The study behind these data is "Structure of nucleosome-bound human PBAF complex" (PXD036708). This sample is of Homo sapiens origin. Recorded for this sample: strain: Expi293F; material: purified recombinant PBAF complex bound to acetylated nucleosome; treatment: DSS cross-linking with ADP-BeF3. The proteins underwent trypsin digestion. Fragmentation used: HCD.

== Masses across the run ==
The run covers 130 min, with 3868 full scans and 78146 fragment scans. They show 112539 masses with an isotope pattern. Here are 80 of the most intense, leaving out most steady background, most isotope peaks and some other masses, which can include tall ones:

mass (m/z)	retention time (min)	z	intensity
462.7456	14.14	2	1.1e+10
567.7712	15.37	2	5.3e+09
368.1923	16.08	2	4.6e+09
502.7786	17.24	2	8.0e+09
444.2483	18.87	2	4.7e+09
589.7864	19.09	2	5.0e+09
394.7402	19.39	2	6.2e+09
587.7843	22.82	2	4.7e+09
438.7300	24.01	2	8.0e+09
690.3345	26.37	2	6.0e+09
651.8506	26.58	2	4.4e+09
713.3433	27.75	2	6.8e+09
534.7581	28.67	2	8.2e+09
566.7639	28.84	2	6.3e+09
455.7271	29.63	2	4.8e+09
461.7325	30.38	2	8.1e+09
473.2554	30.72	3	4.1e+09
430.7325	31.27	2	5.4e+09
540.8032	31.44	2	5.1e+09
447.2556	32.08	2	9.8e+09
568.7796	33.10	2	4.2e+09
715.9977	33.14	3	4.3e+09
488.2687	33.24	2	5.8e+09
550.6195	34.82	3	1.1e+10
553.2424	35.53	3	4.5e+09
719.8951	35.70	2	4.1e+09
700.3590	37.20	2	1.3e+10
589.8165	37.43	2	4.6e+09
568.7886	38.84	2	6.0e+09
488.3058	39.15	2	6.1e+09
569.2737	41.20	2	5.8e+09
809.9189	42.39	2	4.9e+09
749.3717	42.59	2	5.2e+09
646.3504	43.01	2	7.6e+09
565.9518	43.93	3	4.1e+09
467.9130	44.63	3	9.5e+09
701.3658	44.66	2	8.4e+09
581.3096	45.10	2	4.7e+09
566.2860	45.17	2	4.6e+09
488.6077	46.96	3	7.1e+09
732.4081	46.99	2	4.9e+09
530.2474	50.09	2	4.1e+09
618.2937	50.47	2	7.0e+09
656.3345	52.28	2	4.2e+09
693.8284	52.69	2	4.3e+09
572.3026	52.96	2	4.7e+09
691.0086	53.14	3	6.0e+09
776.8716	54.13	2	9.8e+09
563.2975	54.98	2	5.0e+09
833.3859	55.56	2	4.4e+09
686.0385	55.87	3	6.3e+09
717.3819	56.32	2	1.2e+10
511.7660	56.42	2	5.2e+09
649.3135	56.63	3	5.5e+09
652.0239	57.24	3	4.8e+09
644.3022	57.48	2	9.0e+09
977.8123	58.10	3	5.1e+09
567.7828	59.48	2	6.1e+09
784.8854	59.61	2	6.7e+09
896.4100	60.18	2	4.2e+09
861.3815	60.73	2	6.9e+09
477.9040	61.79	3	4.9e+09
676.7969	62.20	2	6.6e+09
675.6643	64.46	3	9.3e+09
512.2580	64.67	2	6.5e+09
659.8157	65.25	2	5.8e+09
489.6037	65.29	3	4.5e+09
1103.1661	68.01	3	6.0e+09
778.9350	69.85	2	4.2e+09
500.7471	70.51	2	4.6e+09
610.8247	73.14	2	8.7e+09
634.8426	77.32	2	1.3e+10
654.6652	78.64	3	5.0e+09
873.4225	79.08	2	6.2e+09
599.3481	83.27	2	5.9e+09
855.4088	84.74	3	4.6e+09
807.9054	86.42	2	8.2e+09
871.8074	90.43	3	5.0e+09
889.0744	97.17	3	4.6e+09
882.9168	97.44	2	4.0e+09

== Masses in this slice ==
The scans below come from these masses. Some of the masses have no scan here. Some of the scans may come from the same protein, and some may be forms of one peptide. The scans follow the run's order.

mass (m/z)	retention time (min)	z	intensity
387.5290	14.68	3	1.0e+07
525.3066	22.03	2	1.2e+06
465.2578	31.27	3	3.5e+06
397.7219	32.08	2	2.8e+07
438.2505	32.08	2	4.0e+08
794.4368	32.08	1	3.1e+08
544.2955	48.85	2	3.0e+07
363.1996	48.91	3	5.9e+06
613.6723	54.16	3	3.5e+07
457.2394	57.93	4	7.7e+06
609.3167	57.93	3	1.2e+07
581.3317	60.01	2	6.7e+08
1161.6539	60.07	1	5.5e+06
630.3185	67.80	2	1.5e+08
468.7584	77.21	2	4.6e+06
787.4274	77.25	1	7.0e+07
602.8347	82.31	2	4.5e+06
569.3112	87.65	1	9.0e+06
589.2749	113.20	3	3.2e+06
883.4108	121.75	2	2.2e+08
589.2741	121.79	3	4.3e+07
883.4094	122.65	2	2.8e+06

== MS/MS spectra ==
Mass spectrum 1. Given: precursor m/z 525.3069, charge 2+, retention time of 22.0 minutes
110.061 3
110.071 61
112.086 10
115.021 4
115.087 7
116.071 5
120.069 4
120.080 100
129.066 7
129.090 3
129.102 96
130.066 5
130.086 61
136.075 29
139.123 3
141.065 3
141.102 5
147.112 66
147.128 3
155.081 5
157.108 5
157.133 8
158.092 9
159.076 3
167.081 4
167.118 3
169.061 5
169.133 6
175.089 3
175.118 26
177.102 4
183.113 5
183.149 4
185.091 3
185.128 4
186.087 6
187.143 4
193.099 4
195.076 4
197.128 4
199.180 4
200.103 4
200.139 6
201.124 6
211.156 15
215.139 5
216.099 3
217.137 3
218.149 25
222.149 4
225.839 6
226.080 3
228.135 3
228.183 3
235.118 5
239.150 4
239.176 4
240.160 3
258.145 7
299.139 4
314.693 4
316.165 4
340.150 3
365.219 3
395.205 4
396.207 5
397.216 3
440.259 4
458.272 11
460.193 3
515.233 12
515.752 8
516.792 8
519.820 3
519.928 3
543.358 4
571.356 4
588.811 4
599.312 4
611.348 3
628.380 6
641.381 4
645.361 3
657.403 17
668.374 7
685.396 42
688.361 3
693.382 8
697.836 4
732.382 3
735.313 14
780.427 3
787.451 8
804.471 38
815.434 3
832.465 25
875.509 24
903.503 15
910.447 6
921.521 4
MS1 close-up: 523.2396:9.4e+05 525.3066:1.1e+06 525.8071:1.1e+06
Best hit: RVTTLGGFAK
Estimated confidence: 0.99
Source protein: AT-rich interactive domain-containing protein 2 (ARID2, Q68CP9)
Peak identities: 112.086 -> R-NH3 immonium, 120.080 -> F immonium, 129.102 -> y1-H2O, 130.086 -> y1-NH3, 147.112 -> y1, 187.143 -> int(TL-CO), 197.128 -> int(TL-H2O), 200.139 -> y2-H2O, 201.124 -> y2-NH3, 215.139 -> int(TL), 218.149 -> y2, 228.135 -> int(LGG), 228.183 -> a2, 239.150 -> b2-NH3, 314.693 -> b6^2+, 365.219 -> y3, 440.259 -> b4-H2O, 458.272 -> b4, 516.792 -> p-NH3^2+, 543.358 -> a5, 571.356 -> b5, 611.348 -> b6-NH3, 628.380 -> b6, 657.403 -> a7, 668.374 -> b7-NH3, 685.396 -> b7, 693.382 -> y7, 804.471 -> a8, 815.434 -> b8-NH3, 832.465 -> b8, 875.509 -> y9-H2O, 903.503 -> b9

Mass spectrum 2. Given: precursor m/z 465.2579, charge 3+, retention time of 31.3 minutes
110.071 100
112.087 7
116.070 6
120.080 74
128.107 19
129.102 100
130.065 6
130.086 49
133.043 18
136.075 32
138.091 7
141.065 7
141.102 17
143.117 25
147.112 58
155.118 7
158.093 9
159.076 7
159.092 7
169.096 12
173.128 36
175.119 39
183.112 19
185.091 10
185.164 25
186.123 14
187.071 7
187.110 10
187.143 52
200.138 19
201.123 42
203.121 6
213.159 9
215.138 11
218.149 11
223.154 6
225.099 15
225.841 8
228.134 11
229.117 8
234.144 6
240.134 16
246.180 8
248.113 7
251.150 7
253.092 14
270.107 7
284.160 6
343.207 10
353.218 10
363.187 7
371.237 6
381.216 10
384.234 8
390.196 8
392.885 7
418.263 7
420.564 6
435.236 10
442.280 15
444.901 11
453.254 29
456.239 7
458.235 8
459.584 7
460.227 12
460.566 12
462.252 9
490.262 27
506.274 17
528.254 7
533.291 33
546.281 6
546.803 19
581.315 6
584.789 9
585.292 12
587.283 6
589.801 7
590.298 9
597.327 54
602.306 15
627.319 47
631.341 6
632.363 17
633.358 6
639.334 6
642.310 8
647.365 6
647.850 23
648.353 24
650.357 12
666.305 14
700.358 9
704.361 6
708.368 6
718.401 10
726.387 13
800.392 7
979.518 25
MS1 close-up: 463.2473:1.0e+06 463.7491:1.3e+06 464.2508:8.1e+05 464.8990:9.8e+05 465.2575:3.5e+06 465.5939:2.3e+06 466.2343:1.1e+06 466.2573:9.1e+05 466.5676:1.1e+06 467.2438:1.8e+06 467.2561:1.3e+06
Best hit: VTTLGGFAK(cam)VSEK
Estimated confidence: 0.90
Source protein: AT-rich interactive domain-containing protein 2 (ARID2, Q68CP9)
Peak identities: 120.080 -> F immonium, 129.102 -> y1-H2O, 130.065 -> y2-NH3^2+, 130.086 -> y1-NH3, 147.112 -> y1, 173.128 -> a2, 183.112 -> b2-H2O, 201.123 -> b2, 228.134 -> int(LGG), 284.160 -> b3-H2O, 363.187 -> y3, 459.584 -> p-NH3^3+, 462.252 -> y4, 490.262 -> y9^2+, 546.803 -> y10^2+, 597.327 -> y11^2+, 639.334 -> y12-NH3^2+, 647.365 -> y5, 647.850 -> y12^2+, 648.353 -> y12^2+ isotope, 718.401 -> y6, 979.518 -> y9

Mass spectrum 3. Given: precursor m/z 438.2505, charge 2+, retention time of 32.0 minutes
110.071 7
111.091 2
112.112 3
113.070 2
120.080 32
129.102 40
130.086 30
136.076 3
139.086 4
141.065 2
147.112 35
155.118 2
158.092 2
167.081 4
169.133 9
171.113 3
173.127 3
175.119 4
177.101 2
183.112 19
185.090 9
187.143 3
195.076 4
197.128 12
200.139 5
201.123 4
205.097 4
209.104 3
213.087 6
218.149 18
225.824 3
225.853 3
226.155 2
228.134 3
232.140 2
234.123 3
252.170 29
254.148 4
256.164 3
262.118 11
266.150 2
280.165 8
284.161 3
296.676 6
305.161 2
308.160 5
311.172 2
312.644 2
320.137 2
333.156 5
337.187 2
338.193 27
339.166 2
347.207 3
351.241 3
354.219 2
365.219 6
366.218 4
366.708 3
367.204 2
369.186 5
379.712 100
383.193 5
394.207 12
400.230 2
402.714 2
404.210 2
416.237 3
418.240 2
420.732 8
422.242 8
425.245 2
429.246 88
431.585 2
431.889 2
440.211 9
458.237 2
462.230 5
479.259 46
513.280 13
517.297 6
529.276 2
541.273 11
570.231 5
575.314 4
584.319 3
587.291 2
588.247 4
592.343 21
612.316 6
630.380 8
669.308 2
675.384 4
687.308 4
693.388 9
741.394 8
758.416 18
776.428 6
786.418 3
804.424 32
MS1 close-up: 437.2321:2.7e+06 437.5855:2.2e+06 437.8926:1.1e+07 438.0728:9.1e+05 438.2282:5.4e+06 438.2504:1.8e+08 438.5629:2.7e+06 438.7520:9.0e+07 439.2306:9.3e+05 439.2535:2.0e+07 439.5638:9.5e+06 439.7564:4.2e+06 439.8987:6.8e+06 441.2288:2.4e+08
Relative to scan 1, the neutral mass is about 174.11 Da lighter. Recurring here: that scan's y1, y2, y3 and y7. Shifted by that mass: scan 1's b4 to 284.161 (b3 here).
Best hit: VT(-h2o)TLGGFAK
Estimated confidence: 0.85
Source protein: AT-rich interactive domain-containing protein 2 (ARID2, Q68CP9)
Peak identities: 120.080 -> F immonium, 129.102 -> y1-H2O, 130.086 -> y1-NH3, 147.112 -> y1, 155.118 -> a2, 167.081 -> int(T(-h2o)T-H2O), 171.113 -> int(LG), 177.101 -> int(GF-CO), 183.112 -> b2, 185.090 -> int(T(-h2o)T), 200.139 -> y2-H2O, 201.123 -> y2-NH3, 205.097 -> int(GF), 218.149 -> y2, 228.134 -> int(LGG), 256.164 -> a3, 262.118 -> int(GGF), 266.150 -> b3-H2O, 284.161 -> b3, 296.676 -> y6^2+, 333.156 -> int(GGFA), 338.193 -> y7-H2O^2+, 347.207 -> y3-H2O, 365.219 -> y3, 379.712 -> y8-H2O^2+, 422.242 -> y4, 429.246 -> p-H2O^2+, 462.230 -> y5-NH3, 479.259 -> y5, 575.314 -> y6-NH3, 592.343 -> y6, 675.384 -> y7-H2O, 693.388 -> y7, 758.416 -> y8-H2O, 776.428 -> y8

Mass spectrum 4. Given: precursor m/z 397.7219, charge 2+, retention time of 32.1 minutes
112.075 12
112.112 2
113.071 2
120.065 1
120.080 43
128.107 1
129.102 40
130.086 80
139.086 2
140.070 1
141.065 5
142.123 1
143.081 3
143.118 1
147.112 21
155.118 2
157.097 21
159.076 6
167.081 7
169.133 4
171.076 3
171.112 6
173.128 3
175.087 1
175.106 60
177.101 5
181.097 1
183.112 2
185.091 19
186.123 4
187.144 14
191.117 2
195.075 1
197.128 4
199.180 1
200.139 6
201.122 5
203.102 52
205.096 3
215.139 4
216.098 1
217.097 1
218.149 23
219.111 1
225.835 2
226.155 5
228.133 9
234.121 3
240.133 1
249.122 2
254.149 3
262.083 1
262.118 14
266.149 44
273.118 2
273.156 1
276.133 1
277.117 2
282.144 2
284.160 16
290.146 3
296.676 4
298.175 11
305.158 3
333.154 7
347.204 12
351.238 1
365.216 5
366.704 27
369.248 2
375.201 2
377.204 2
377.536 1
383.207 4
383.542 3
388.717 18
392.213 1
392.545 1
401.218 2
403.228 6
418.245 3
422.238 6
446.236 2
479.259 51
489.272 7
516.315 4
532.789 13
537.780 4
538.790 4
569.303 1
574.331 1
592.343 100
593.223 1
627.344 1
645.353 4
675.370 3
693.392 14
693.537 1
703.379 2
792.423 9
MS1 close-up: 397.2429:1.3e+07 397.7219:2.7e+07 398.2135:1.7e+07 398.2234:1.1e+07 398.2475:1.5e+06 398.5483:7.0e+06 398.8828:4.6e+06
Against scan 1, the neutral mass is about 255.17 Da lighter. Shared peaks include that scan's y1, y2, y3 and y7. Shifted by that mass: that scan's b4 to 203.102 (b2 here).
Best hit: TTLGGFAK
Estimated confidence: 0.99
Source protein: AT-rich interactive domain-containing protein 2 (ARID2, Q68CP9)
Peak identities: 120.080 -> F immonium, 129.102 -> y1-H2O, 130.086 -> y1-NH3, 143.118 -> int(LG-CO), 147.112 -> y1, 171.112 -> int(LG), 175.106 -> a2, 177.101 -> int(GF-CO), 185.091 -> b2-H2O, 187.144 -> int(TL-CO), 191.117 -> int(FA-CO), 197.128 -> int(TL-H2O), 200.139 -> y2-H2O, 201.122 -> y2-NH3, 203.102 -> b2, 205.096 -> int(GF), 215.139 -> int(TL), 218.149 -> y2, 219.111 -> int(FA), 228.133 -> int(LGG), 240.133 -> y5^2+, 262.118 -> int(GGF), 276.133 -> int(GFA), 296.676 -> y6^2+, 298.175 -> b3-H2O, 333.154 -> int(GGFA), 347.204 -> y3-H2O, 365.216 -> y3, 375.201 -> int(LGGF), 388.717 -> p-H2O^2+, 422.238 -> y4, 479.259 -> y5, 592.343 -> y6, 693.392 -> y7

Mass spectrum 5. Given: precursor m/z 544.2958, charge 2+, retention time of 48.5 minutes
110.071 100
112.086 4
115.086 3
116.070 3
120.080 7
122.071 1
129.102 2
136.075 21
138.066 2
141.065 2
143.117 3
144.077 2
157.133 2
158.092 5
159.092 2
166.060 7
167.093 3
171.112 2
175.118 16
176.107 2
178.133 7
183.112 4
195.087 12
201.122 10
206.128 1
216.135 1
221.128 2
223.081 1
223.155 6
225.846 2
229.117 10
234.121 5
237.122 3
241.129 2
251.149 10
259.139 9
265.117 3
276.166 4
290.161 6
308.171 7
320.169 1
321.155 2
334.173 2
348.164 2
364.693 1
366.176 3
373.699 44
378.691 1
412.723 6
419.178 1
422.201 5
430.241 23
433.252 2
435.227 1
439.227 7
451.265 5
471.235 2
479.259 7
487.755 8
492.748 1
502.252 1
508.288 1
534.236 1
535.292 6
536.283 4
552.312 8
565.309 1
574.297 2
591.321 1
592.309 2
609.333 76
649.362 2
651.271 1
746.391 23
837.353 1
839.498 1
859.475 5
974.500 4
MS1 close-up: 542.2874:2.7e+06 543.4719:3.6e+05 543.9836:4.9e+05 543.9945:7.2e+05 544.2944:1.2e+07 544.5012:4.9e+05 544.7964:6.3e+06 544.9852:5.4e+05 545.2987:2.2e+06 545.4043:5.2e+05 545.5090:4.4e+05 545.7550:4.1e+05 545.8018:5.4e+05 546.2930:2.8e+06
Best hit: LDLHGLYTR
Estimated confidence: 0.99
Source protein: AT-rich interactive domain-containing protein 2 (ARID2, Q68CP9)
Peak identities: 110.071 -> H immonium, 112.086 -> R-NH3 immonium, 136.075 -> Y immonium, 143.117 -> int(GL-CO), 158.092 -> y1-NH3, 167.093 -> int(HG-CO), 171.112 -> int(GL), 175.118 -> y1, 195.087 -> int(HG), 201.122 -> a2, 223.155 -> int(LH-CO), 229.117 -> b2, 237.122 -> int(YT-CO), 251.149 -> int(LH), 259.139 -> y2-NH3, 265.117 -> int(YT), 276.166 -> y2, 308.171 -> int(LHG), 334.173 -> int(GLY), 364.693 -> y6-H2O^2+, 366.176 -> int(DLH), 373.699 -> y6^2+, 422.201 -> y3-NH3, 430.241 -> y7^2+, 439.227 -> y3, 451.265 -> a4, 471.235 -> int(HGLY), 479.259 -> b4, 487.755 -> y8^2+, 508.288 -> a5, 535.292 -> p-H2O^2+, 536.283 -> b5, 552.312 -> y4, 591.321 -> y5-H2O, 592.309 -> y5-NH3, 609.333 -> y5, 649.362 -> b6, 746.391 -> y6, 859.475 -> y7, 974.500 -> y8

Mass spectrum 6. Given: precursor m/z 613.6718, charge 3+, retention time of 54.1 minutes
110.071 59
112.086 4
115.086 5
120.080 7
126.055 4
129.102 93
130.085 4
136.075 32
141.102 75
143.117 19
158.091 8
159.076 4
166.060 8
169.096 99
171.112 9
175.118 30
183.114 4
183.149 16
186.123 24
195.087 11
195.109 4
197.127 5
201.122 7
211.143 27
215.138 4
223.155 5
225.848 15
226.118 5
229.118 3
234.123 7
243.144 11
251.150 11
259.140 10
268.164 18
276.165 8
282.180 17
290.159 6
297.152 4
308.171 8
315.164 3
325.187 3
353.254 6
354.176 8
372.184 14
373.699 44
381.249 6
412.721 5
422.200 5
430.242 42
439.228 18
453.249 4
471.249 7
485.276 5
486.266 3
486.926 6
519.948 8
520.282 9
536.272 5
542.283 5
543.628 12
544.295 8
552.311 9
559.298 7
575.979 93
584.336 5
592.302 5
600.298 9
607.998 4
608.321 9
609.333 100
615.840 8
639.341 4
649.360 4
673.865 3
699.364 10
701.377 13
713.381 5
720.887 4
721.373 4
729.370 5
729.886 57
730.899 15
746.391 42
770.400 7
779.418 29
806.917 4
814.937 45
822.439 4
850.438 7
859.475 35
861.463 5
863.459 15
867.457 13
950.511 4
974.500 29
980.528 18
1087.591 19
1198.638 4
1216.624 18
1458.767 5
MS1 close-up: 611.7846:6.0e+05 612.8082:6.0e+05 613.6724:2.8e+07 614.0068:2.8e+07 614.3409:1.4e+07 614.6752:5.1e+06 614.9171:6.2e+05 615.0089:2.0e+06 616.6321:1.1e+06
Compared with scan 5, the neutral mass is about 751.42 Da heavier. The peaks in common include that scan's y3, y4, y5, y6, y6^2+, y7, y7^2+ and y8. Moved by the same mass, divided by the ion's charge: scan 5's b2 to 980.528 (b10 here), y8^2+ to 863.459 (y16^2+ here).
Best hit: IPAVGGKELDLHGLYTR
Estimated confidence: 0.99
Source protein: AT-rich interactive domain-containing protein 2 (ARID2, Q68CP9)
Peak identities: 110.071 -> H immonium, 112.086 -> R-NH3 immonium, 136.075 -> Y immonium, 141.102 -> int(PA-CO), 143.117 -> int(AV-CO), 158.091 -> y1-NH3, 169.096 -> int(PA), 171.112 -> int(AV), 175.118 -> y1, 183.149 -> a2, 186.123 -> int(GK), 195.087 -> int(HG), 201.122 -> int(LD-CO), 211.143 -> b2, 223.155 -> int(LH-CO), 229.118 -> int(LD), 243.144 -> int(GGK), 251.150 -> int(LH), 259.140 -> y2-NH3, 268.164 -> int(PAV), 276.165 -> y2, 282.180 -> b3, 297.152 -> int(GKE-H2O), 308.171 -> int(LHG), 315.164 -> int(GKE), 325.187 -> int(PAVG), 353.254 -> a4, 372.184 -> int(GGKE), 373.699 -> y6^2+, 381.249 -> b4, 422.200 -> y3-NH3, 430.242 -> y7^2+, 439.228 -> y3, 519.948 -> y14^3+, 520.282 -> y14^3+ isotope, 543.628 -> y15^3+, 544.295 -> y9^2+, 552.311 -> y4, 575.979 -> y16^3+, 592.302 -> y5-NH3, 600.298 -> y10-NH3^2+, 607.998 -> p-NH3^3+, 609.333 -> y5, 615.840 -> b12^2+, 701.377 -> y12^2+, 720.887 -> y13-H2O^2+, 721.373 -> y13-NH3^2+, 729.370 -> y6-NH3, 729.886 -> y13^2+, 746.391 -> y6, 779.418 -> y14^2+, 814.937 -> y15^2+, 859.475 -> y7, 863.459 -> y16^2+, 974.500 -> y8, 980.528 -> b10, 1087.591 -> y9, 1216.624 -> y10, 1458.767 -> y13

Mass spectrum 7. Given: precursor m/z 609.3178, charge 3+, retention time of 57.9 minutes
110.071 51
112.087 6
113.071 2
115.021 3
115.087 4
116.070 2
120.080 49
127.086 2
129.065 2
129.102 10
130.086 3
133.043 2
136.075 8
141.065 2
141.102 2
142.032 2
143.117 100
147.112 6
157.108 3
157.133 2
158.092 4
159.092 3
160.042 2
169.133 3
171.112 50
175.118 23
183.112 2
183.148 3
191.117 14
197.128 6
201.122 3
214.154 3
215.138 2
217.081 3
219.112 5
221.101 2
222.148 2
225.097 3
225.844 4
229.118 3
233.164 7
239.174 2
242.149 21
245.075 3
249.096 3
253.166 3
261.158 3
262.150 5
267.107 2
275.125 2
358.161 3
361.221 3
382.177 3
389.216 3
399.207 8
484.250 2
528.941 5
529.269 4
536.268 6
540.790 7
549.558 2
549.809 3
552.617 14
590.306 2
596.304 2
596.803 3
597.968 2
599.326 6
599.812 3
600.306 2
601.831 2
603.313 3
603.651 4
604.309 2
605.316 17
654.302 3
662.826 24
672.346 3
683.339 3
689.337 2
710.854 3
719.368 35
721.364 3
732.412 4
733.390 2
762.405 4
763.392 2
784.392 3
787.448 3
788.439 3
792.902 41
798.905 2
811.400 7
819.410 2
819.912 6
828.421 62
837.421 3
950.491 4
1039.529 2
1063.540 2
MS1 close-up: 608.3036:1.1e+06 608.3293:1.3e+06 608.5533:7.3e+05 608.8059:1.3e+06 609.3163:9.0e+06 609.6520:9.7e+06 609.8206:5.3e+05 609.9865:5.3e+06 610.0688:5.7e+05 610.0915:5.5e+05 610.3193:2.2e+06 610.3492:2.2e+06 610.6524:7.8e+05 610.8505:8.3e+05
Best hit: GLAFLDELRQFHHSR
Estimated confidence: 0.99
Source protein: AT-rich interactive domain-containing protein 2 (ARID2, Q68CP9)
Peak identities: 110.071 -> H immonium, 112.087 -> R-NH3 immonium, 120.080 -> F immonium, 143.117 -> a2, 157.108 -> y1-H2O, 158.092 -> y1-NH3, 171.112 -> b2, 175.118 -> y1, 191.117 -> int(AF-CO), 201.122 -> int(LD-CO), 214.154 -> a3, 217.081 -> int(DE-CO), 219.112 -> int(AF), 225.097 -> int(HS), 229.118 -> int(LD), 233.164 -> int(FL-CO), 242.149 -> b3, 245.075 -> int(DE), 261.158 -> int(FL), 262.150 -> y2, 275.125 -> int(HH), 358.161 -> int(LDE), 361.221 -> a4, 389.216 -> b4, 399.207 -> y3, 484.250 -> y7^2+, 528.941 -> y12^3+, 536.268 -> y4, 540.790 -> y8^2+, 552.617 -> y13^3+, 596.304 -> y9-H2O^2+, 596.803 -> y9-NH3^2+, 603.313 -> p-H2O^3+, 603.651 -> p-H2O^3+ isotope, 605.316 -> y9^2+, 662.826 -> y10^2+, 683.339 -> y5, 710.854 -> y11-NH3^2+, 719.368 -> y11^2+, 784.392 -> y12-NH3^2+, 792.902 -> y12^2+, 811.400 -> y6, 819.410 -> y13-H2O^2+, 819.912 -> y13-NH3^2+, 828.421 -> y13^2+

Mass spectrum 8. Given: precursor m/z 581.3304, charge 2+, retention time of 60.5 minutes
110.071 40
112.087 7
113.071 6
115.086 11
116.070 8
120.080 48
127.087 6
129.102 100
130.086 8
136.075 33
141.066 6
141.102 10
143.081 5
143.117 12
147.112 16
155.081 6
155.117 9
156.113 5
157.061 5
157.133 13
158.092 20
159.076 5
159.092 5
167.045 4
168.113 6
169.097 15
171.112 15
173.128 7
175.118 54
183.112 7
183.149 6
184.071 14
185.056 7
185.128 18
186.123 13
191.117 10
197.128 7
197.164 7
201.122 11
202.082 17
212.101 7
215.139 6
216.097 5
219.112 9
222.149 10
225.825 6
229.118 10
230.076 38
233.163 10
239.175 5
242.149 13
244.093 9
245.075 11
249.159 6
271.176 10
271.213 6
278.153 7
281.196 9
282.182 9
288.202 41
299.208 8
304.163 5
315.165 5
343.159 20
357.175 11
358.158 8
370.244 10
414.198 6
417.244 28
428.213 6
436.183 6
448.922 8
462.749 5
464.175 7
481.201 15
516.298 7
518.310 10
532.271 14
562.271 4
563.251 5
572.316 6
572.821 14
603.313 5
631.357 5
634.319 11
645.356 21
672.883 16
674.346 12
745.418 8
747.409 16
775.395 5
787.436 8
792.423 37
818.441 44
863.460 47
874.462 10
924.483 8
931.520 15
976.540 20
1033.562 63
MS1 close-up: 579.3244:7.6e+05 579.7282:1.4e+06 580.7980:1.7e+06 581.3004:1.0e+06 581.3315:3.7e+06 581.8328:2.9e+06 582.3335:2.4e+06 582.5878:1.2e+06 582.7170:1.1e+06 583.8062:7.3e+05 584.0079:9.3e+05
Best hit: KGLAFLDELR
Estimated confidence: 0.99
Source protein: AT-rich interactive domain-containing protein 2 (ARID2, Q68CP9)
Peak identities: 112.087 -> R-NH3 immonium, 120.080 -> F immonium, 158.092 -> y1-NH3, 168.113 -> b2-H2O, 169.097 -> b2-NH3, 175.118 -> y1, 186.123 -> b2, 242.149 -> int(GLA), 271.176 -> y2-NH3, 271.213 -> a3, 281.196 -> b3-H2O, 282.182 -> b3-NH3, 288.202 -> y2, 299.208 -> b3, 358.158 -> int(LDE), 370.244 -> b4, 417.244 -> y3, 532.271 -> y4, 572.821 -> p-NH3^2+, 645.356 -> y5, 745.418 -> b7, 775.395 -> y6-NH3, 792.423 -> y6, 863.460 -> y7, 874.462 -> b8, 976.540 -> y8, 1033.562 -> y9

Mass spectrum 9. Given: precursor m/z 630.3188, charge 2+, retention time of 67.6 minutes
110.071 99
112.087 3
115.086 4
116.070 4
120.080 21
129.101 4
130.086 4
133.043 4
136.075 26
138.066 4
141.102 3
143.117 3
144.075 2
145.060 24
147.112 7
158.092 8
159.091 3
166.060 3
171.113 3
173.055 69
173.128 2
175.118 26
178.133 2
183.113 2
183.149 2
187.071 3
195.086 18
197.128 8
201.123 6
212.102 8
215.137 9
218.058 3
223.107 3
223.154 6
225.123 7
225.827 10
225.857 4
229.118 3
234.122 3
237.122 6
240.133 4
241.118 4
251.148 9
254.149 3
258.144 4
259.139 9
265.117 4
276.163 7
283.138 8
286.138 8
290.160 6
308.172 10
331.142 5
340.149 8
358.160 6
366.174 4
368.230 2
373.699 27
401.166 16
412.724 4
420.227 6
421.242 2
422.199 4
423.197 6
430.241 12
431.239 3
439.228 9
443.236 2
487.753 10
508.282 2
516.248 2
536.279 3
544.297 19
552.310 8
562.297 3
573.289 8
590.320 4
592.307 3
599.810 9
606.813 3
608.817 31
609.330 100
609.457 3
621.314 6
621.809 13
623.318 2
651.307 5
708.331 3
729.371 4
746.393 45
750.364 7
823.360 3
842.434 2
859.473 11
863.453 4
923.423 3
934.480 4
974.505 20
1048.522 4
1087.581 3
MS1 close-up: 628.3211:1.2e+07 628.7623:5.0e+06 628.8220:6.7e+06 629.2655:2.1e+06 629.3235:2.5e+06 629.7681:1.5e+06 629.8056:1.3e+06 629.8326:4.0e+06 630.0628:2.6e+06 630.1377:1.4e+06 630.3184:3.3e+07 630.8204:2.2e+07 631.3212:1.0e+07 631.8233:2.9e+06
Against scan 5, this peptide measures about 172.05 Da heavier. The peaks in common include scan 5's y4, y5, y6, y6^2+, y7, y7^2+, y8 and y8^2+. Shifted by that mass: that scan's b2 to 401.166 (b3 here), b4 to 651.307 (b5 here), b5 to 708.331 (b6 here).
Best hit: (carb)-ELDLHGLYTR
Estimated confidence: 0.90
Source protein: AT-rich interactive domain-containing protein 2 (ARID2, Q68CP9)
Peak identities: 110.071 -> H immonium, 112.087 -> R-NH3 immonium, 136.075 -> Y immonium, 143.117 -> int(GL-CO), 145.060 -> a1, 158.092 -> y1-NH3, 171.113 -> int(GL), 173.055 -> b1, 175.118 -> y1, 195.086 -> int(HG), 201.123 -> int(LD-CO), 223.154 -> int(LH-CO), 229.118 -> int(LD), 237.122 -> int(YT-CO), 251.148 -> int(LH), 258.144 -> a2, 259.139 -> y2-NH3, 265.117 -> int(YT), 276.163 -> y2, 286.138 -> b2, 308.172 -> int(LHG), 366.174 -> int(DLH), 373.699 -> y6^2+, 401.166 -> b3, 421.242 -> y7-H2O^2+, 422.199 -> y3-NH3, 423.197 -> int(DLHG), 430.241 -> y7^2+, 439.228 -> y3, 487.753 -> y8^2+, 544.297 -> y9^2+, 552.310 -> y4, 592.307 -> y5-NH3, 609.330 -> y5, 621.314 -> p-H2O^2+, 621.809 -> p-NH3^2+, 651.307 -> b5, 708.331 -> b6, 729.371 -> y6-NH3, 746.393 -> y6, 859.473 -> y7, 974.505 -> y8, 1087.581 -> y9

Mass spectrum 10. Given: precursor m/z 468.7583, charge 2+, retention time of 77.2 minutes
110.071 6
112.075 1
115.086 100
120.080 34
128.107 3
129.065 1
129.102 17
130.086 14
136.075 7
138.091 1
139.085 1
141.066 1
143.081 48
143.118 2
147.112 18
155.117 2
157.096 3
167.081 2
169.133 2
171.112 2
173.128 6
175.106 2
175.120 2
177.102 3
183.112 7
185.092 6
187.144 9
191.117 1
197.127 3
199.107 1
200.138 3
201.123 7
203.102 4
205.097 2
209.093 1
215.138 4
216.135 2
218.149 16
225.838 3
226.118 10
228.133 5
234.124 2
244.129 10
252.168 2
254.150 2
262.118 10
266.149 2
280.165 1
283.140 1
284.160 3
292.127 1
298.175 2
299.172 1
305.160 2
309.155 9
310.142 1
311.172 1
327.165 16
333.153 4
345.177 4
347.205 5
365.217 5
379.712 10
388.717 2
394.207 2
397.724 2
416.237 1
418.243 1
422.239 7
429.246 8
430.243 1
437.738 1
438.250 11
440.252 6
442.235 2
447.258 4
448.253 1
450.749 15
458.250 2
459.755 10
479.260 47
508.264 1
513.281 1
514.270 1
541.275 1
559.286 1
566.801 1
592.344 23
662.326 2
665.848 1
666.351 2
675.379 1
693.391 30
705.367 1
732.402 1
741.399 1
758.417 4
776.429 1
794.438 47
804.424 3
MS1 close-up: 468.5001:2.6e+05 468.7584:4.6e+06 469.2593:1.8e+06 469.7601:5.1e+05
Against scan 3, this peptide measures about 61.02 Da heavier. The peaks in common include that scan's y1, y2, y3, y4, y5, y6 and y7. Moved by the same mass: that scan's b2 to 244.129, b3 to 345.177.
Best hit: (carb)-VTTLGGFAK
Estimated confidence: 0.85
Source protein: AT-rich interactive domain-containing protein 2 (ARID2, Q68CP9)
Peak identities: 115.086 -> a1, 120.080 -> F immonium, 129.102 -> y1-H2O, 130.086 -> y1-NH3, 143.081 -> b1, 143.118 -> int(LG-CO), 147.112 -> y1, 171.112 -> int(LG), 175.106 -> int(TT-CO), 177.102 -> int(GF-CO), 185.092 -> int(TT-H2O), 187.144 -> int(TL-CO), 197.127 -> int(TL-H2O), 200.138 -> y2-H2O, 201.123 -> y2-NH3, 203.102 -> int(TT), 205.097 -> int(GF), 215.138 -> int(TL), 216.135 -> a2, 218.149 -> y2, 226.118 -> b2-H2O, 228.133 -> int(LGG), 244.129 -> b2, 262.118 -> int(GGF), 327.165 -> b3-H2O, 333.153 -> int(GGFA), 345.177 -> b3, 347.205 -> y3-H2O, 365.217 -> y3, 388.717 -> y8-H2O^2+, 397.724 -> y8^2+, 422.239 -> y4, 440.252 -> b4-H2O, 459.755 -> p-H2O^2+, 479.260 -> y5, 592.344 -> y6, 675.379 -> y7-H2O, 693.391 -> y7, 776.429 -> y8-H2O, 794.438 -> y8

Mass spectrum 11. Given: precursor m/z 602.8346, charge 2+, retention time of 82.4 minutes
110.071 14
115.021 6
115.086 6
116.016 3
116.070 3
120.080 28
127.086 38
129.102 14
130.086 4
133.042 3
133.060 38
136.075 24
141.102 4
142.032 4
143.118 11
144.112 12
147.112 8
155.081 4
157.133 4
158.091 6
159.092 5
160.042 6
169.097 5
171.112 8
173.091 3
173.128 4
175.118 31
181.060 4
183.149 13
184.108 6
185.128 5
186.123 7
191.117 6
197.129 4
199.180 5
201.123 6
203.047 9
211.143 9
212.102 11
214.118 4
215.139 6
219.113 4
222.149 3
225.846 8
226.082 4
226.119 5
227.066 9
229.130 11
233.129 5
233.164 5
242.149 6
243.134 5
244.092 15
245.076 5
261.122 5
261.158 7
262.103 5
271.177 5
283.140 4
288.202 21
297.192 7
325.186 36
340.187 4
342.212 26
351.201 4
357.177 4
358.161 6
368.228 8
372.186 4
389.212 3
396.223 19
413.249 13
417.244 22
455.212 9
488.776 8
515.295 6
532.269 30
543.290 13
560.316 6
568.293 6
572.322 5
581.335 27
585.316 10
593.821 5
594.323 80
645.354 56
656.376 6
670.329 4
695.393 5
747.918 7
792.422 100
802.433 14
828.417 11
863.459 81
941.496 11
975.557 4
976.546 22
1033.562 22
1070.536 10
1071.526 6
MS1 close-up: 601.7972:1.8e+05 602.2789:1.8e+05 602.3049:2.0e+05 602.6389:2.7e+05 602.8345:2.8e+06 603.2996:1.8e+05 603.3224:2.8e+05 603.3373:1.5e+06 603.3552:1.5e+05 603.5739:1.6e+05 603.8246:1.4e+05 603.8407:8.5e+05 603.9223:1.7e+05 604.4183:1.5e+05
Relative to scan 8, the neutral mass is about 43.01 Da heavier. Shared peaks include that scan's y2, y3, y4, y5, y6, y7, y8 and y9. Shifted by that mass: that scan's b2 to 229.130, b3 to 342.212, b4 to 413.249.
Best hit: (carb)-KGLAFLDELR
Estimated confidence: 0.80
Other contenders: K(carb)GLAFLDELR [0.10]
Same sequence; the site is what is uncertain.
Source protein: AT-rich interactive domain-containing protein 2 (ARID2, Q68CP9)
Peak identities for the leading candidate: 120.080 -> F immonium, 143.118 -> int(GL-CO), 144.112 -> a1, 157.133 -> int(LA-CO), 158.091 -> y1-NH3, 171.112 -> int(GL), 175.118 -> y1, 185.128 -> int(LA), 191.117 -> int(AF-CO), 212.102 -> b2-NH3, 215.139 -> int(EL-CO), 219.113 -> int(AF), 227.066 -> int(DE-H2O), 229.130 -> b2, 233.164 -> int(FL-CO), 242.149 -> int(GLA), 243.134 -> int(EL), 245.076 -> int(DE), 261.158 -> int(FL), 271.177 -> y2-NH3, 288.202 -> y2, 325.186 -> b3-NH3, 342.212 -> b3, 358.161 -> int(LDE), 396.223 -> b4-NH3, 413.249 -> b4, 417.244 -> y3, 488.776 -> y8^2+, 532.269 -> y4, 543.290 -> b5-NH3, 560.316 -> b5, 594.323 -> p-NH3^2+, 645.354 -> y5, 656.376 -> b6-NH3, 792.422 -> y6, 863.459 -> y7, 976.546 -> y8, 1033.562 -> y9

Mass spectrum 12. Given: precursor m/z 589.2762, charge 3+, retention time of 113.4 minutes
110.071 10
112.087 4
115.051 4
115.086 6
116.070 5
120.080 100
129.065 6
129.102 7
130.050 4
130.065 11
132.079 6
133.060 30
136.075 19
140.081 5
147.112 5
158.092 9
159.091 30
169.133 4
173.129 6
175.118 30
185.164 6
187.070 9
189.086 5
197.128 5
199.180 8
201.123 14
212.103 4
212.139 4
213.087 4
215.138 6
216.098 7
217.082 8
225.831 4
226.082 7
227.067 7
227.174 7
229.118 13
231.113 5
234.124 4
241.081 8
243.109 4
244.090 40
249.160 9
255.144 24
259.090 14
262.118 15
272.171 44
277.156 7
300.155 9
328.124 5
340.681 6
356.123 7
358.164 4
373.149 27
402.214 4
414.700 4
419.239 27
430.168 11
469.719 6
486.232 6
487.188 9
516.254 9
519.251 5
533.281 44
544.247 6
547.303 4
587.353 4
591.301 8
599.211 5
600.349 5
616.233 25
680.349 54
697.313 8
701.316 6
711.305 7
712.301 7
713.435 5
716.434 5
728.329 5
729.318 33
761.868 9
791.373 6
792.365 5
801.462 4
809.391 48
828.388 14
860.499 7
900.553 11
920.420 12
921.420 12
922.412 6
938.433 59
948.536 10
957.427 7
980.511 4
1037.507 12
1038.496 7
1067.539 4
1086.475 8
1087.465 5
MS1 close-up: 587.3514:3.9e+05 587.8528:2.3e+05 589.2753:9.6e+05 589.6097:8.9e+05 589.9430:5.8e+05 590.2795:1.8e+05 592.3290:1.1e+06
Best hit: N(deam)QWGEIVEEFNFPR
Estimated confidence: 0.90
Other contenders: NQ(deam)WGEIVEEFNFPR [0.10]
Same sequence; the site is what is uncertain.
Source protein: AT-rich interactive domain-containing protein 2 (ARID2, Q68CP9)
Peak identities for the leading candidate: 112.087 -> R-NH3 immonium, 120.080 -> F immonium, 158.092 -> y1-NH3, 159.091 -> W immonium, 175.118 -> y1, 187.070 -> int(GE), 201.123 -> int(VE-CO), 216.098 -> a2, 226.082 -> b2-H2O, 227.067 -> b2-NH3, 229.118 -> int(VE), 234.124 -> int(FN-CO), 241.081 -> int(EE-H2O), 244.090 -> b2, 255.144 -> y2-NH3, 259.090 -> int(EE), 262.118 -> int(FN), 272.171 -> y2, 300.155 -> int(GEI), 340.681 -> y5^2+, 373.149 -> int(WGE), 402.214 -> y3-NH3, 419.239 -> y3, 430.168 -> b3, 469.719 -> y7^2+, 486.232 -> int(WGEI), 487.188 -> b4, 516.254 -> y4-NH3, 519.251 -> y8^2+, 533.281 -> y4, 599.211 -> b5-NH3, 616.233 -> b5, 680.349 -> y5, 711.305 -> b6-H2O, 729.318 -> b6, 761.868 -> y12^2+, 791.373 -> y6-H2O, 792.365 -> y6-NH3, 809.391 -> y6, 828.388 -> b7, 920.420 -> y7-H2O, 921.420 -> y7-H2O isotope, 938.433 -> y7, 957.427 -> b8, 1037.507 -> y8, 1086.475 -> b9

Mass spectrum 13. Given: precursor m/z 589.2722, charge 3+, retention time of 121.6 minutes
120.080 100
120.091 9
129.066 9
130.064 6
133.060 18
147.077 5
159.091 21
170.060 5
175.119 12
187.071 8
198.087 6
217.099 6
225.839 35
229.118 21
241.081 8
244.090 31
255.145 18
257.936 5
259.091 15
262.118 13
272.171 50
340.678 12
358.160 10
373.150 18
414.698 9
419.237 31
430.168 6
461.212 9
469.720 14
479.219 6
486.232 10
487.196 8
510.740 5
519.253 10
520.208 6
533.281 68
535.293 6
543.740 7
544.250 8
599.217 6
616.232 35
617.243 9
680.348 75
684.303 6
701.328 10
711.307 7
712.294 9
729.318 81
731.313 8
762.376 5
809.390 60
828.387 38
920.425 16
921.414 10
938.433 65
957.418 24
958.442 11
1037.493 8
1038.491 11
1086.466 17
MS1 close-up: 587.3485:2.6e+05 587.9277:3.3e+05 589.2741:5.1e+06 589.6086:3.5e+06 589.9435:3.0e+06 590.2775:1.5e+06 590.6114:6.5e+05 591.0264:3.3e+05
The same precursor as scan 12, but 8 min later. Recurring here: scan 12's y4, y5, y5^2+, y6, y7, y7^2+, y8 and y8^2+.
Best hit: N(deam)QWGEIVEEFNFPR
Estimated confidence: 0.95
Other contenders: NQ(deam)WGEIVEEFNFPR [0.05]
Same sequence; the site is what is uncertain.
Source protein: AT-rich interactive domain-containing protein 2 (ARID2, Q68CP9)
Peak identities for the leading candidate: 120.080 -> F immonium, 159.091 -> W immonium, 175.119 -> y1, 187.071 -> int(GE), 229.118 -> int(VE), 241.081 -> int(EE-H2O), 244.090 -> b2, 255.145 -> y2-NH3, 259.091 -> int(EE), 262.118 -> int(FN), 272.171 -> y2, 340.678 -> y5^2+, 358.160 -> int(VEE), 373.150 -> int(WGE), 419.237 -> y3, 430.168 -> b3, 461.212 -> y7-NH3^2+, 469.720 -> y7^2+, 486.232 -> int(WGEI), 487.196 -> b4, 510.740 -> y8-NH3^2+, 519.253 -> y8^2+, 533.281 -> y4, 616.232 -> b5, 680.348 -> y5, 711.307 -> b6-H2O, 712.294 -> b6-NH3, 729.318 -> b6, 809.390 -> y6, 828.387 -> b7, 920.425 -> y7-H2O, 921.414 -> y7-NH3, 938.433 -> y7, 957.418 -> b8, 1037.493 -> y8, 1086.466 -> b9

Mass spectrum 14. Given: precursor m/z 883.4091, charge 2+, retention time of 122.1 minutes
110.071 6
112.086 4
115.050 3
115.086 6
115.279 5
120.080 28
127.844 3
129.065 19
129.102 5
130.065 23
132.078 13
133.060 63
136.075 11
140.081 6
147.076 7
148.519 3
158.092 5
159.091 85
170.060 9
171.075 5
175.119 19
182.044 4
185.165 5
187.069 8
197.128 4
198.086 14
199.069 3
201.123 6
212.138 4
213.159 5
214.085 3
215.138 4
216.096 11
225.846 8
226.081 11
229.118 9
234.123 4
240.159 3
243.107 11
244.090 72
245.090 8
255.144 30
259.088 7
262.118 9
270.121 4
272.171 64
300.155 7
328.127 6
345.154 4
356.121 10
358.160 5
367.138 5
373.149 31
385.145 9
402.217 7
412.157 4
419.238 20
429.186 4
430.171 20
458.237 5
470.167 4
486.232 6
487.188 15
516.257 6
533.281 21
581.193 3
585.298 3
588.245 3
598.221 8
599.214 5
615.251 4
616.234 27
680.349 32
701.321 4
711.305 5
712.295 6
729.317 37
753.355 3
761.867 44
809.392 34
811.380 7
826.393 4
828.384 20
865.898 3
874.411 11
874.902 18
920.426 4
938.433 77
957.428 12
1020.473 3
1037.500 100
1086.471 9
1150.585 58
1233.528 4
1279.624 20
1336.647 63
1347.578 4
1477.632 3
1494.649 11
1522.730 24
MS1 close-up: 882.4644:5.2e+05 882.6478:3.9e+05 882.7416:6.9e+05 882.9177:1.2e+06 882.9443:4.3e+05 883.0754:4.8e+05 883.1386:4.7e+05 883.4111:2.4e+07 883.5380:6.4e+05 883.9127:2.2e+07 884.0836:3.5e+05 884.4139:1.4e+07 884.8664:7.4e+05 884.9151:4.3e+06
Same neutral mass as scan 12, at another charge, but 9 min later. Recurring here: that scan's y2, y3, y4, y5, y6, y7, y8 and y12^2+.
Best hit: N(deam)QWGEIVEEFNFPR
Estimated confidence: 0.70
Other contenders: NQ(deam)WGEIVEEFNFPR [0.25]
Same sequence; the site is what is uncertain.
Source protein: AT-rich interactive domain-containing protein 2 (ARID2, Q68CP9)
Peak identities for the leading candidate: 112.086 -> R-NH3 immonium, 120.080 -> F immonium, 158.092 -> y1-NH3, 159.091 -> W immonium, 175.119 -> y1, 185.165 -> int(IV-CO), 187.069 -> int(GE), 201.123 -> int(VE-CO), 213.159 -> int(IV), 216.096 -> a2, 226.081 -> b2-H2O, 229.118 -> int(VE), 234.123 -> int(FN-CO), 244.090 -> b2, 255.144 -> y2-NH3, 262.118 -> int(FN), 272.171 -> y2, 300.155 -> int(GEI), 358.160 -> int(VEE), 373.149 -> int(WGE), 402.217 -> y3-NH3, 412.157 -> b3-H2O, 419.238 -> y3, 430.171 -> b3, 470.167 -> b4-NH3, 486.232 -> int(WGEI), 487.188 -> b4, 516.257 -> y4-NH3, 533.281 -> y4, 598.221 -> b5-H2O, 599.214 -> b5-NH3, 616.234 -> b5, 680.349 -> y5, 701.321 -> a6, 711.305 -> b6-H2O, 712.295 -> b6-NH3, 729.317 -> b6, 753.355 -> y12-NH3^2+, 761.867 -> y12^2+, 809.392 -> y6, 828.384 -> b7, 874.411 -> p-H2O^2+, 874.902 -> p-NH3^2+, 920.426 -> y7-H2O, 938.433 -> y7, 957.428 -> b8, 1020.473 -> y8-NH3, 1037.500 -> y8, 1086.471 -> b9, 1150.585 -> y9, 1233.528 -> b10, 1279.624 -> y10, 1336.647 -> y11, 1347.578 -> b11, 1477.632 -> b12-NH3, 1494.649 -> b12, 1522.730 -> y12

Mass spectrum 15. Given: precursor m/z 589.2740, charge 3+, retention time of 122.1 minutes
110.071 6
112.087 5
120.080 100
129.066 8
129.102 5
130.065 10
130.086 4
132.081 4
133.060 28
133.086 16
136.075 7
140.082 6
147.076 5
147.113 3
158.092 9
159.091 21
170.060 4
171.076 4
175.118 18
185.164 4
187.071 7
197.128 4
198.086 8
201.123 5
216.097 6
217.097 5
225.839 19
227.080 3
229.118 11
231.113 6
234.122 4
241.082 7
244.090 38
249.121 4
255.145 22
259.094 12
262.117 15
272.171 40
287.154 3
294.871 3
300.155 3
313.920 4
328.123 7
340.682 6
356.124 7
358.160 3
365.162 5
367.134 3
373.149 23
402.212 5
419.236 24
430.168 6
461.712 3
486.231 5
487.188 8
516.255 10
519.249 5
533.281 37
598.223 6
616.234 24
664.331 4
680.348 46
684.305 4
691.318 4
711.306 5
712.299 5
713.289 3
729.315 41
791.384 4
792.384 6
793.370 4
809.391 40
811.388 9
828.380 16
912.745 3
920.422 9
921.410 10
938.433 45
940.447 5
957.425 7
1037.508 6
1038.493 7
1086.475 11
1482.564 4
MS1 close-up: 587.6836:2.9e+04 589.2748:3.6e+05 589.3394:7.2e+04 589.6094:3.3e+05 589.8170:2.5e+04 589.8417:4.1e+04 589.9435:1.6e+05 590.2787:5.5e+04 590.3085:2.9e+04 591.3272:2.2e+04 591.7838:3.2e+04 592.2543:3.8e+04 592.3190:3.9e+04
Same precursor as scan 13. The peaks in common include scan 13's y3, y4, y5, y5^2+, y6, y7, y8 and y8^2+.
Best hit: N(deam)QWGEIVEEFNFPR
Estimated confidence: 0.95
Source protein: AT-rich interactive domain-containing protein 2 (ARID2, Q68CP9)
Peak identities: 112.087 -> R-NH3 immonium, 120.080 -> F immonium, 158.092 -> y1-NH3, 159.091 -> W immonium, 175.118 -> y1, 187.071 -> int(GE), 201.123 -> int(VE-CO), 216.097 -> a2, 229.118 -> int(VE), 234.122 -> int(FN-CO), 244.090 -> b2, 255.145 -> y2-NH3, 262.117 -> int(FN), 272.171 -> y2, 300.155 -> int(GEI), 340.682 -> y5^2+, 358.160 -> int(VEE), 373.149 -> int(WGE), 402.212 -> y3-NH3, 419.236 -> y3, 430.168 -> b3, 486.231 -> int(WGEI), 487.188 -> b4, 516.255 -> y4-NH3, 519.249 -> y8^2+, 533.281 -> y4, 598.223 -> b5-H2O, 616.234 -> b5, 680.348 -> y5, 711.306 -> b6-H2O, 712.299 -> b6-NH3, 729.315 -> b6, 791.384 -> y6-H2O, 809.391 -> y6, 828.380 -> b7, 920.422 -> y7-H2O, 921.410 -> y7-NH3, 938.433 -> y7, 957.425 -> b8, 1037.508 -> y8, 1086.475 -> b9

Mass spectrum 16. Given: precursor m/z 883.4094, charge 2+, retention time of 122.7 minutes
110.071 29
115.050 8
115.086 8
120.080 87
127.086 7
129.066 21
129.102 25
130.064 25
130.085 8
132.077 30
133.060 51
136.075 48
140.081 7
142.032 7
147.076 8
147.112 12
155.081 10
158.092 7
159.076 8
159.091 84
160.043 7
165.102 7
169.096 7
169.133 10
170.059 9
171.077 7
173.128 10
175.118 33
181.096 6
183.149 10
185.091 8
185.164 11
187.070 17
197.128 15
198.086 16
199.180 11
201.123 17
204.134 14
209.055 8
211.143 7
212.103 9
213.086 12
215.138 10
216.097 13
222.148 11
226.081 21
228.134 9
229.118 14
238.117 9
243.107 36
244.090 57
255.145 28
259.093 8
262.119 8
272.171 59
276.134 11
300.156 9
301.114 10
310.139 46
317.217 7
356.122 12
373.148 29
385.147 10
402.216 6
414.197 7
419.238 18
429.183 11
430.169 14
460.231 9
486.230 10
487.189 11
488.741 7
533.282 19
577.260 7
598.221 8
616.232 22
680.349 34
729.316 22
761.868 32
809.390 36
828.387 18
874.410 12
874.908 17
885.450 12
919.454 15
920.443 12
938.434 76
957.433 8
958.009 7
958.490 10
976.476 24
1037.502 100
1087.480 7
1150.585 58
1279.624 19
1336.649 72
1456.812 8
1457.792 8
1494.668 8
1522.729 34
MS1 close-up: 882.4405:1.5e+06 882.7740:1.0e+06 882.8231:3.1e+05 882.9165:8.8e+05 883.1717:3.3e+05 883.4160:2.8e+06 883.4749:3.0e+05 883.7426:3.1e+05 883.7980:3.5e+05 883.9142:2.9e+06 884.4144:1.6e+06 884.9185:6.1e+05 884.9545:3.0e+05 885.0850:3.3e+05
The same neutral mass as scan 12, in a different charge state, but 9 min later. Shared peaks include scan 12's y2, y3, y4, y5, y6, y7, y8 and y12^2+.
Best hit: N(deam)QWGEIVEEFNFPR
Estimated confidence: 0.90
Other contenders: NQ(deam)WGEIVEEFNFPR [0.10]
Same sequence; the site is what is uncertain.
Source protein: AT-rich interactive domain-containing protein 2 (ARID2, Q68CP9)
Peak identities for the leading candidate: 120.080 -> F immonium, 158.092 -> y1-NH3, 159.076 -> int(GE-CO), 159.091 -> W immonium, 175.118 -> y1, 187.070 -> int(GE), 201.123 -> int(VE-CO), 216.097 -> a2, 226.081 -> b2-H2O, 229.118 -> int(VE), 244.090 -> b2, 255.145 -> y2-NH3, 259.093 -> int(EE), 262.119 -> int(FN), 272.171 -> y2, 300.156 -> int(GEI), 373.148 -> int(WGE), 402.216 -> y3-NH3, 419.238 -> y3, 430.169 -> b3, 486.230 -> int(WGEI), 487.189 -> b4, 533.282 -> y4, 598.221 -> b5-H2O, 616.232 -> b5, 680.349 -> y5, 729.316 -> b6, 761.868 -> y12^2+, 809.390 -> y6, 828.387 -> b7, 874.410 -> p-H2O^2+, 874.908 -> p-H2O^2+ isotope, 938.434 -> y7, 957.433 -> b8, 1037.502 -> y8, 1150.585 -> y9, 1279.624 -> y10, 1336.649 -> y11, 1522.729 -> y12

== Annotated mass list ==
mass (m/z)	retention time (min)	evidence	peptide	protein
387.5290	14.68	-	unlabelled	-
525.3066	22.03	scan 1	RVTTLGGFAK	ARID2
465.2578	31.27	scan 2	VTTLGGFAK(cam)VSEK	ARID2
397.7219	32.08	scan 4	TTLGGFAK	ARID2
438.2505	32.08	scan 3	VT(-h2o)TLGGFAK	ARID2
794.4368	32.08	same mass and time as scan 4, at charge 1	TTLGGFAK	ARID2
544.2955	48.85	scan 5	LDLHGLYTR	ARID2
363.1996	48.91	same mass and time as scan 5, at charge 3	LDLHGLYTR	ARID2
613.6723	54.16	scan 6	IPAVGGKELDLHGLYTR	ARID2
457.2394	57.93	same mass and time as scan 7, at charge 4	GLAFLDELRQFHHSR	ARID2
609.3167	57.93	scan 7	GLAFLDELRQFHHSR	ARID2
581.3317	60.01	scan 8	KGLAFLDELR	ARID2
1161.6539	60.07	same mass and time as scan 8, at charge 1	KGLAFLDELR	ARID2
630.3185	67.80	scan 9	(carb)-ELDLHGLYTR	ARID2
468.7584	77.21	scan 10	(carb)-VTTLGGFAK	ARID2
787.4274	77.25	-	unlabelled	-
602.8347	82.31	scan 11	(carb)-KGLAFLDELR (site uncertain)	ARID2
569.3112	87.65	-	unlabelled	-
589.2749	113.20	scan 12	N(deam)QWGEIVEEFNFPR (site uncertain)	ARID2
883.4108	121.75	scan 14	N(deam)QWGEIVEEFNFPR (site uncertain)	ARID2
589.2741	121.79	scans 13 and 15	N(deam)QWGEIVEEFNFPR	ARID2
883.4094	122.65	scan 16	N(deam)QWGEIVEEFNFPR (site uncertain)	ARID2

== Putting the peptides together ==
- Scans 1, 2, 3, 4, 5, 6, 7, 8, 9, 10, 11, 12, 13, 14, 15 and 16: 10 peptides of AT-rich interactive domain-containing protein 2 (ARID2, Q68CP9). These scans cover residues 15-30 and 37-80 of its 1835 residues.